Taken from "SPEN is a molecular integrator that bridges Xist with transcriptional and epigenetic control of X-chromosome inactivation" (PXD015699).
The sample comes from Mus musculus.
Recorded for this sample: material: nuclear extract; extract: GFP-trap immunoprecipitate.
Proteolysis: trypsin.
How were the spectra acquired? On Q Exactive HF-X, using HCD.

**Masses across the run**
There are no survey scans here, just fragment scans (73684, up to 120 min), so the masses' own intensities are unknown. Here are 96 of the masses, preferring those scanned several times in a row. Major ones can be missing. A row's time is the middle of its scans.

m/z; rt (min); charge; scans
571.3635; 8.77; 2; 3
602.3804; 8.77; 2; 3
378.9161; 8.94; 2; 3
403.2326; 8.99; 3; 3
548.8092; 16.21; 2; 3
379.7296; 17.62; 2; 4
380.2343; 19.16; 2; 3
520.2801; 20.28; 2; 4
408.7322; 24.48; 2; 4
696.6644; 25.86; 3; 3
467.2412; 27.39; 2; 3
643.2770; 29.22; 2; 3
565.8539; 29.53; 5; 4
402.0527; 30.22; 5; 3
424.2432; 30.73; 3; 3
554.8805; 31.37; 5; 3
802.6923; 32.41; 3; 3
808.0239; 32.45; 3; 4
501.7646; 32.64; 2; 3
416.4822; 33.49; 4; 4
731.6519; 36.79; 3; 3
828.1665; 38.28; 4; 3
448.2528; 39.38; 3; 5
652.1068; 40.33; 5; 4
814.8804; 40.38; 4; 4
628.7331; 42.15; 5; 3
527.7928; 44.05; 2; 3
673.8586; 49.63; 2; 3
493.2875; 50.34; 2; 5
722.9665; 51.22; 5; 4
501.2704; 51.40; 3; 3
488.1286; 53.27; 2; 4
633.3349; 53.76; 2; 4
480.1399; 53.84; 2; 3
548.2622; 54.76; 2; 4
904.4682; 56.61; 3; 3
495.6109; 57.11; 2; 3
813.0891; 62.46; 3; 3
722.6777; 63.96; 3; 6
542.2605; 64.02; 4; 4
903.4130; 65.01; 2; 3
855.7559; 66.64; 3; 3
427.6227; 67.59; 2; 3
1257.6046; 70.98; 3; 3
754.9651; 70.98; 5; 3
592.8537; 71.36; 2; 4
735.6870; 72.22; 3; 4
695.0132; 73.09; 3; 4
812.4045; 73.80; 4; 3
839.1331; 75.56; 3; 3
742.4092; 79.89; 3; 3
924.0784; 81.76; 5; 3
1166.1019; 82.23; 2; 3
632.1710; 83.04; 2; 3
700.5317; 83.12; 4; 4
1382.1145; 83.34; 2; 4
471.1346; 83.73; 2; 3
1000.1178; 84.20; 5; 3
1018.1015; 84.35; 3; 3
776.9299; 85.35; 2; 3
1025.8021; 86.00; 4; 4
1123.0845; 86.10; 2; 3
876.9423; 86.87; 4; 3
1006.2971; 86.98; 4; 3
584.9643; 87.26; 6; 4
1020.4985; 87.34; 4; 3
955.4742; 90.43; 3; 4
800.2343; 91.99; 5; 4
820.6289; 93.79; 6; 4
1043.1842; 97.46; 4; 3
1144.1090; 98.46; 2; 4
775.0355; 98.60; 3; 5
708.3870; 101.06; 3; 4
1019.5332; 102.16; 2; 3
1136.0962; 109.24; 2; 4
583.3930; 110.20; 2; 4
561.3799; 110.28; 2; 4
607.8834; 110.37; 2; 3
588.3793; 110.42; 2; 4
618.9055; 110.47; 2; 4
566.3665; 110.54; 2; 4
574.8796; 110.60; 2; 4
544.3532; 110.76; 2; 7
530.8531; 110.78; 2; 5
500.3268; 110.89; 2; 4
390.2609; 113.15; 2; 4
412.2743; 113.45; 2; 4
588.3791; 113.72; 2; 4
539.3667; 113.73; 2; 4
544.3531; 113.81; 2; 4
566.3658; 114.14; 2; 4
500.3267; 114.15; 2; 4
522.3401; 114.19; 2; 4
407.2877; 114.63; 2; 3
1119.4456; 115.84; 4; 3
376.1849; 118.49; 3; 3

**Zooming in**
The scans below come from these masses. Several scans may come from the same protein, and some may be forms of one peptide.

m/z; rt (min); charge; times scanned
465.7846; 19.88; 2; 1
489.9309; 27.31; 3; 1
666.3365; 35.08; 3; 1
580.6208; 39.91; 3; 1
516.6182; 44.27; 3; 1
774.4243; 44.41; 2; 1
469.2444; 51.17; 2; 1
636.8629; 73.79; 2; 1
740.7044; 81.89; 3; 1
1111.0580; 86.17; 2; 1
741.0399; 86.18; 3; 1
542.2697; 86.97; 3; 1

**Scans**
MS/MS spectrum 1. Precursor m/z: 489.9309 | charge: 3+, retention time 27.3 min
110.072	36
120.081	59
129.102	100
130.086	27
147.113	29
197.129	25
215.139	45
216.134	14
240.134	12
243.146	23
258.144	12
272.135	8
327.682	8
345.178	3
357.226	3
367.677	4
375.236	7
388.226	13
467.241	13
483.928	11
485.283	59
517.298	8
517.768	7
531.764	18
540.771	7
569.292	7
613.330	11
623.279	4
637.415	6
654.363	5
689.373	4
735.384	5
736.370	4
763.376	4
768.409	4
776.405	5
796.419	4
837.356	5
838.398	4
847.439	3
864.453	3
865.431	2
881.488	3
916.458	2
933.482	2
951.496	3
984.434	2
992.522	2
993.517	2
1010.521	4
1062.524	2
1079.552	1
Proposed peptides:
* ELSKELNHEIQK, 0.99
Fragment annotation: 110.07 = imm H, 129.10 = y1-H2O, 130.09 = y1-NH3, 147.11 = y1, 215.14 = a2, 216.13 = SK internal, 258.14 = y2-NH3, 327.68 = y5++, 345.18 = SKE internal, 467.24 = b8-H2O++, 483.93 = precursor-H2O+++, 517.30 = y4, 531.76 = b9-H2O++, 540.77 = b9++, 569.29 = b5-H2O, 613.33 = y10++, 654.36 = y5, 768.41 = y6, 796.42 = b7-H2O, 864.45 = y7-NH3, 881.49 = y7, 933.48 = b8-H2O, 951.50 = b8, 992.52 = y8-H2O, 993.52 = y8-NH3, 1010.52 = y8, 1062.52 = b9-H2O

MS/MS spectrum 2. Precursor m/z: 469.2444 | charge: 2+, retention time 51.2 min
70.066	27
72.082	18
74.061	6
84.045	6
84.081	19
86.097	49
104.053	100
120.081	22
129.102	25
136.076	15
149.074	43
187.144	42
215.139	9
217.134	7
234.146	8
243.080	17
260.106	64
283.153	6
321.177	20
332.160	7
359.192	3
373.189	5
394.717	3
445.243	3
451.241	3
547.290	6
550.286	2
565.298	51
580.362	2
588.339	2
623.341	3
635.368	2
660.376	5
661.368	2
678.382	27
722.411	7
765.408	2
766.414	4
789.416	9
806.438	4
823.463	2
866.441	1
Proposed peptides:
* MQLPFSSK, 0.99
Fragment annotation: 70.07 = imm P, 84.05 = imm Q-NH3, 84.08 = imm K-NH3, 86.10 = imm L/I, 104.05 = imm M, 120.08 = imm F, 129.10 = y1-H2O, 234.15 = y2, 243.08 = b2-NH3, 260.11 = b2, 283.15 = y5++, 321.18 = y3, 332.16 = PFS internal, 373.19 = b3, 394.72 = y7-H2O++, 445.24 = LPFS internal, 547.29 = y5-H2O, 565.30 = y5, 660.38 = y6-H2O, 678.38 = y6, 789.42 = y7-NH3, 806.44 = y7

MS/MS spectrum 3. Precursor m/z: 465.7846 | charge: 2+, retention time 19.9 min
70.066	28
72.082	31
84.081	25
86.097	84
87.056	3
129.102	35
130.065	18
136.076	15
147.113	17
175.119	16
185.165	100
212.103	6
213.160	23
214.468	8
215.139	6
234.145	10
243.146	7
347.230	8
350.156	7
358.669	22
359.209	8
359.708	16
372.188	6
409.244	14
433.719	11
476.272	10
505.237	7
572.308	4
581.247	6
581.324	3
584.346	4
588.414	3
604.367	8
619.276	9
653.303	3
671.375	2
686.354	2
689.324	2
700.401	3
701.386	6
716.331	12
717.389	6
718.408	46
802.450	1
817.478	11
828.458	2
Proposed peptides:
* LVNKELSK, 0.99
Fragment annotation: 72.08 = imm V, 84.08 = imm K-NH3, 86.10 = imm L/I, 87.06 = imm N, 129.10 = y1-H2O, 147.11 = y1, 185.17 = a2, 213.16 = b2, 234.15 = y2, 243.15 = NK internal, 347.23 = y3, 359.71 = y6++, 372.19 = NKE internal, 409.24 = y7++, 476.27 = y4, 584.35 = b5, 604.37 = y5, 700.40 = y6-H2O, 701.39 = y6-NH3, 718.41 = y6, 817.48 = y7

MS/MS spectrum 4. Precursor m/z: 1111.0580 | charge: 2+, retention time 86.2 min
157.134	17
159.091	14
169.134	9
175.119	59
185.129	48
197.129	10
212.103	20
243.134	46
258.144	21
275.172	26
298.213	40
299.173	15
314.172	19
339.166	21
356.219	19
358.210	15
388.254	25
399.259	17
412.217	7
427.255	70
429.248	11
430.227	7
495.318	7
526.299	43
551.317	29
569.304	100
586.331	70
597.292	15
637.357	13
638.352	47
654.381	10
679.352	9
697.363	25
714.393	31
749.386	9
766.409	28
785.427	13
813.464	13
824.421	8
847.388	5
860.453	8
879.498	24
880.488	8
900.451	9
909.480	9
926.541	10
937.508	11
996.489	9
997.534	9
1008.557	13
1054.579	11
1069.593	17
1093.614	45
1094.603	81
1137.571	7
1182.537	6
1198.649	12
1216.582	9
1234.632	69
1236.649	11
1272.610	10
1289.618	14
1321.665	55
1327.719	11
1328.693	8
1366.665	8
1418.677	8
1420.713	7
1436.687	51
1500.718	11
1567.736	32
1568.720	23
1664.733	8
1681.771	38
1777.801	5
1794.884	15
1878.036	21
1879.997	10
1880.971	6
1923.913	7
Proposed peptides:
* ALIELNMDSPEELQSYIQK, 0.99
Fragment annotation: 157.13 = a2, 185.13 = b2, 243.13 = IE internal, 258.14 = y2-NH3, 275.17 = y2, 298.21 = b3, 356.22 = LIE internal, 388.25 = y3, 399.26 = a4, 427.26 = b4, 551.32 = y4, 569.30 = y9++, 597.29 = PEELQ internal, 637.36 = b6-NH3, 638.35 = y5, 654.38 = b6, 749.39 = y6-NH3, 766.41 = y6, 785.43 = b7, 879.50 = y7, 900.45 = b8, 1137.57 = y9, 1234.63 = y10, 1321.67 = y11, 1418.68 = y12-H2O, 1436.69 = y12, 1567.74 = y13, 1664.73 = y14-NH3, 1681.77 = y14, 1794.88 = y15, 1923.91 = y16

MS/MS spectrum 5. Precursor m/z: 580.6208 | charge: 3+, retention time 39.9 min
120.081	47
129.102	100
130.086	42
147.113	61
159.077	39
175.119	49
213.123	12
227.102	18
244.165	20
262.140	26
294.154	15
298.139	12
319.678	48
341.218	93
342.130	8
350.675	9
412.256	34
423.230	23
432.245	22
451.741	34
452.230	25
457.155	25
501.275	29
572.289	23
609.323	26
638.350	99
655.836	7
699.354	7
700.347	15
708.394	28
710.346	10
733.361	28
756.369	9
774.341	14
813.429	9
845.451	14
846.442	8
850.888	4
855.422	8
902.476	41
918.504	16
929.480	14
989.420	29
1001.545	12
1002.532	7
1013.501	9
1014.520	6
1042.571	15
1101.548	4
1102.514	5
Proposed peptides:
* FKQEPEDDLPEAPPK, 0.90
Fragment annotation: 120.08 = imm F, 129.10 = y1-H2O, 130.09 = y1-NH3, 147.11 = y1, 244.17 = y2, 298.14 = PEA internal, 319.68 = y6++, 341.22 = y3, 342.13 = PED internal, 412.26 = y4, 457.16 = PEDD internal, 638.35 = y6, 989.42 = b8, 1102.51 = b9
Probably mixed in: LRNEYGPVLHMPTSK [z=3] - 432.25 = y4, 700.35 = y6, 733.36 = b6, 813.43 = y7, 929.48 = b8, 1042.57 = b9

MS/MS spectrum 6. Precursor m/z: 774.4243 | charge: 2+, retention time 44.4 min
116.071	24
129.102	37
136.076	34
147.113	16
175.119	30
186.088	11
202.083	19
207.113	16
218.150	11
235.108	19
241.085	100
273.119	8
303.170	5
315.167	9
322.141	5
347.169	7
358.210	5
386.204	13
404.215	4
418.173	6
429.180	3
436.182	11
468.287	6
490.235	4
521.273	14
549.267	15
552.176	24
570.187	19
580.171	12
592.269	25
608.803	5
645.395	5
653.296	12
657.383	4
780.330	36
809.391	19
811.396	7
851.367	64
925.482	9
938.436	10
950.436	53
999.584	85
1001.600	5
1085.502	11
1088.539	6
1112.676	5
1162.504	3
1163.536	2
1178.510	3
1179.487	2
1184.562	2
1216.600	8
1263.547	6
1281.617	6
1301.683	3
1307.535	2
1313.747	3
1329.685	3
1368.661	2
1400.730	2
Proposed peptides:
* YASNLPGSLLKEQK, 0.99
Fragment annotation: 129.10 = y1-H2O, 136.08 = imm Y, 147.11 = y1, 207.11 = a2, 235.11 = b2, 273.12 = ASN internal, 315.17 = SNL internal, 322.14 = b3, 386.20 = y3-H2O, 404.22 = y3, 418.17 = b4-H2O, 436.18 = b4, 521.27 = a5, 549.27 = b5, 645.40 = y5, 657.38 = y12++, 999.58 = y9, 1112.68 = y10, 1313.75 = y12
Probably mixed in: GQTTGKGPPQSPVFEGVYNNSR [z=3] - 175.12 = y1, 186.09 = b2, 490.24 = y4, 809.39 = y7, 938.44 = y8, 1085.50 = y9, 1281.62 = y11, 1368.66 = y12

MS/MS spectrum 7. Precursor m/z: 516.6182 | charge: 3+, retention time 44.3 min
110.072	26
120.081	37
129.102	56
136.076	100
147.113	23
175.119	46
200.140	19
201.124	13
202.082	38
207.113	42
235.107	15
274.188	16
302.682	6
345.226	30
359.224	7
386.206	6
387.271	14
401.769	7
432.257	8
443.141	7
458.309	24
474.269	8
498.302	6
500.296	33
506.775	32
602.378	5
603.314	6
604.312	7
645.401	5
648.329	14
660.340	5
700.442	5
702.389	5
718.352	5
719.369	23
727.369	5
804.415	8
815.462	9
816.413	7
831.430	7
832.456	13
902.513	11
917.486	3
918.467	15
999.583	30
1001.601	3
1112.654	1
The same neutral mass as scan 6, in a different charge state and at about the same time. Shared peaks include that scan's b2, y1, y5, y9 and y10.
Proposed peptides:
* YASNLPGSLLKEQK, 0.90
Fragment annotation: 129.10 = y1-H2O, 136.08 = imm Y, 147.11 = y1, 207.11 = a2, 235.11 = b2, 386.21 = y3-H2O, 500.30 = y9++, 645.40 = y5, 902.51 = y8, 999.58 = y9, 1112.65 = y10

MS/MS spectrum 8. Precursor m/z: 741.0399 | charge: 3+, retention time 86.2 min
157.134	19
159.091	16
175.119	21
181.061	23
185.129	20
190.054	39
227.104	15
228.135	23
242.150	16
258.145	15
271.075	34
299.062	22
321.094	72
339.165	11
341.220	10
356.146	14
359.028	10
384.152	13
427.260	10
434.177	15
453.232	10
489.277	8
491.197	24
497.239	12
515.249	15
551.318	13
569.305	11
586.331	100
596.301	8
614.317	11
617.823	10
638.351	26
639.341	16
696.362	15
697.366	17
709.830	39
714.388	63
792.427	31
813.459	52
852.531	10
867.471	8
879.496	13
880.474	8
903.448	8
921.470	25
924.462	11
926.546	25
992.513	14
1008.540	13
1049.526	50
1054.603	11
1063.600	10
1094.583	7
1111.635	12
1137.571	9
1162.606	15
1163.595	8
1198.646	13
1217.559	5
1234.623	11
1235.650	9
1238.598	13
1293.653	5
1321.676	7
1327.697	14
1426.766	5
Same neutral mass as scan 4, in a different charge state and at about the same time. The peaks in common include that scan's b2, b4, y4, y5, y7, y9, y10 and y11.
Proposed peptides:
* ALIELNMDSPEELQSYIQK, 0.99
Fragment annotation: 157.13 = a2, 185.13 = b2, 258.15 = y2-NH3, 427.26 = b4, 551.32 = y4, 617.82 = y10++, 638.35 = y5, 709.83 = y12-H2O++, 879.50 = y7, 1008.54 = y8, 1137.57 = y9, 1234.62 = y10, 1321.68 = y11

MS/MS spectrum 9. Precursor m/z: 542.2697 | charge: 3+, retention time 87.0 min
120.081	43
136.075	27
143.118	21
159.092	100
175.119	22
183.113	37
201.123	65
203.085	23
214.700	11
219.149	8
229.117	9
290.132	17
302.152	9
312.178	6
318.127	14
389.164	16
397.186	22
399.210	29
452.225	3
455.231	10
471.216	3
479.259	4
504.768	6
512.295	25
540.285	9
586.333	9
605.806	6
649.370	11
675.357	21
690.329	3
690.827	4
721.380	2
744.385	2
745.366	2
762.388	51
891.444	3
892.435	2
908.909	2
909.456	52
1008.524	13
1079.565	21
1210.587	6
Proposed peptides:
* EVWMAVFSYLSHR, 0.99
Fragment annotation: 120.08 = imm F, 136.08 = imm Y, 159.09 = imm W, 175.12 = y1, 201.12 = a2, 203.09 = MA internal, 229.12 = b2, 290.13 = WM-CO internal, 302.15 = MAV internal, 312.18 = y2, 318.13 = WM internal, 389.16 = WMA internal, 397.19 = b3-H2O, 399.21 = y3, 455.23 = y7++, 504.77 = y8++, 512.30 = y4, 540.29 = y9++, 605.81 = y10++, 675.36 = y5, 690.33 = y11-NH3++, 690.83 = y11-NH3++ 13C, 744.39 = y6-H2O, 745.37 = y6-NH3, 762.39 = y6, 891.44 = y7-H2O, 892.44 = y7-NH3, 909.46 = y7, 1008.52 = y8, 1079.57 = y9

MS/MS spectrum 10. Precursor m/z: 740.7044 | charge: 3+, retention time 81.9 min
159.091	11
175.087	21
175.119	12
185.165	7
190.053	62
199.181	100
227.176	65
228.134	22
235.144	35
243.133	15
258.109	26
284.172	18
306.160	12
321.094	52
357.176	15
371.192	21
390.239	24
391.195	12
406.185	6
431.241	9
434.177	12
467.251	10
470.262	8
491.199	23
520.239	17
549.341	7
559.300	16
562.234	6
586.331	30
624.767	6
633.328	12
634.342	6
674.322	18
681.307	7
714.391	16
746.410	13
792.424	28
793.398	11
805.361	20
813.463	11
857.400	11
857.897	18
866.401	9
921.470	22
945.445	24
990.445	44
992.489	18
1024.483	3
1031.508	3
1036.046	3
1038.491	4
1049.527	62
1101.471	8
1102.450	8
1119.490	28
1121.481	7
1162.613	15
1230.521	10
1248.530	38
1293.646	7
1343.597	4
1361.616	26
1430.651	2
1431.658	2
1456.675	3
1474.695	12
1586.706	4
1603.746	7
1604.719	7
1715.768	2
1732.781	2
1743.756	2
Proposed peptides:
* LLYVQELLEEGQMDQFHK, 0.99
Fragment annotation: 199.18 = a2, 227.18 = b2, 228.13 = VQ internal, 243.13 = EL internal, 258.11 = QE internal, 284.17 = y2, 357.18 = VQE internal, 371.19 = QEL internal, 390.24 = b3, 391.20 = YVQ internal, 431.24 = y3, 470.26 = VQEL internal, 520.24 = YVQE internal, 559.30 = y4, 624.77 = y10++, 674.32 = y5, 681.31 = y11++, 746.41 = b6, 805.36 = y6, 857.40 = y14-H2O++, 857.90 = y14-NH3++, 866.40 = y14++, 990.45 = y8, 1101.47 = y9-H2O, 1102.45 = y9-NH3, 1119.49 = y9, 1230.52 = y10-H2O, 1248.53 = y10, 1343.60 = y11-H2O, 1361.62 = y11, 1456.68 = y12-H2O, 1474.70 = y12, 1586.71 = y13-NH3, 1603.75 = y13

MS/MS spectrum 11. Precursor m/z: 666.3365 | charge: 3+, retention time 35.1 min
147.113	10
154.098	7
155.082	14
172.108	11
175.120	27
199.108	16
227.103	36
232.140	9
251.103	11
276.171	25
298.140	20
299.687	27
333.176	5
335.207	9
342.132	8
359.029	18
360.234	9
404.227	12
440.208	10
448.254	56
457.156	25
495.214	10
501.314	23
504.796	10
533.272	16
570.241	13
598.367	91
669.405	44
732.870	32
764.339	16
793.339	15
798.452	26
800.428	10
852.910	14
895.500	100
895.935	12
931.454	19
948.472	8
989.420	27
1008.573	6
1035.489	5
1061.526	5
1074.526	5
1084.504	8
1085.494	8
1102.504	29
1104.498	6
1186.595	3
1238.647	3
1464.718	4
Compared with scan 5, the neutral mass is about 257.15 Da heavier. Shared peaks include scan 5's b8 and b9. Moved by the same mass, divided by the ion's charge: scan 5's y2 to 501.31 (y4 here), y3 to 598.37 (y5 here), y4 to 669.41 (y6 here), y6 to 895.50 (y8 here), y6++ to 448.25 (y8++ here).
Proposed peptides:
* FKQEPEDDLPEAPPKTR, 0.99
Fragment annotation: 175.12 = y1, 199.11 = EP-CO internal, 227.10 = EP internal, 276.17 = b2, 298.14 = PEA internal, 299.69 = y5++, 335.21 = y6++, 342.13 = PED internal, 404.23 = b3, 448.25 = y8++, 457.16 = PEDD internal, 495.21 = b8++, 501.31 = y4, 504.80 = y9++, 533.27 = b4, 570.24 = PEDDL internal, 598.37 = y5, 669.41 = y6, 732.87 = y13++, 798.45 = y7, 852.91 = b15-NH3++, 895.50 = y8, 989.42 = b8, 1084.50 = b9-H2O, 1102.50 = b9, 1238.65 = y11

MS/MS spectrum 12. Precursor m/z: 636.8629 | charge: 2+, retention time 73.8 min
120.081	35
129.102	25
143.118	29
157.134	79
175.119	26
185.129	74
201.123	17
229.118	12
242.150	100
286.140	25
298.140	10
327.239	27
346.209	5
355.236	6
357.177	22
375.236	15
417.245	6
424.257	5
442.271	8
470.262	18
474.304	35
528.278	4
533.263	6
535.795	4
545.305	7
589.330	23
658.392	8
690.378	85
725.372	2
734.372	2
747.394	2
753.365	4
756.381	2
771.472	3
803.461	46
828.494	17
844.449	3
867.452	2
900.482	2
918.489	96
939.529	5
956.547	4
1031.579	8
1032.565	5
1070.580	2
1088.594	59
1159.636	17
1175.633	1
Proposed peptides:
* LAGLDITDVSLR, 0.99
Fragment annotation: 157.13 = a2, 175.12 = y1, 185.13 = b2, 201.12 = SL internal, 229.12 = LD internal, 242.15 = b3, 286.14 = GLD internal, 327.24 = a4, 355.24 = b4, 357.18 = AGLD internal, 375.24 = y3, 470.26 = b5, 474.30 = y4, 535.80 = y10-H2O++, 589.33 = y5, 690.38 = y6, 803.46 = y7, 900.48 = y8-H2O, 918.49 = y8, 1031.58 = y9, 1070.58 = y10-H2O, 1088.59 = y10, 1159.64 = y11

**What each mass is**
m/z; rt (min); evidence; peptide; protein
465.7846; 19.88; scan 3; LVNKELSK; Kdm2b
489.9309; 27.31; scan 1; ELSKELNHEIQK; Kdm2b
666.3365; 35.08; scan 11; FKQEPEDDLPEAPPKTR; Kdm2b
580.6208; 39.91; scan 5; FKQEPEDDLPEAPPK; Kdm2b
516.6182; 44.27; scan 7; YASNLPGSLLKEQK; Kdm2b
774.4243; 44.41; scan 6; YASNLPGSLLKEQK; Kdm2b
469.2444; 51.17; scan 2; MQLPFSSK; Actr5
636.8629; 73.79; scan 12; LAGLDITDVSLR; Kdm2b
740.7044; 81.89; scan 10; LLYVQELLEEGQMDQFHK; Actr5
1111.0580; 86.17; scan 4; ALIELNMDSPEELQSYIQK; Actr5
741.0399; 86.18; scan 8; ALIELNMDSPEELQSYIQK; Actr5
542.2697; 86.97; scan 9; EVWMAVFSYLSHR; Kdm2b

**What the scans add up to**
- Scans 1, 3, 5, 6, 7, 9, 11 and 12: 7 peptides of Lysine-specific demethylase 2B (Kdm2b, Q6P1G2). These scans cover residues 712-725, 862-878, 914-933, 1041-1053 and 1193-1204 of its 1309 residues.
- Scans 2, 4, 8 and 10: 3 peptides of Actin-related protein 5 (Actr5, Q80US4). These scans cover residues 276-283 and 327-363 of its 605 residues.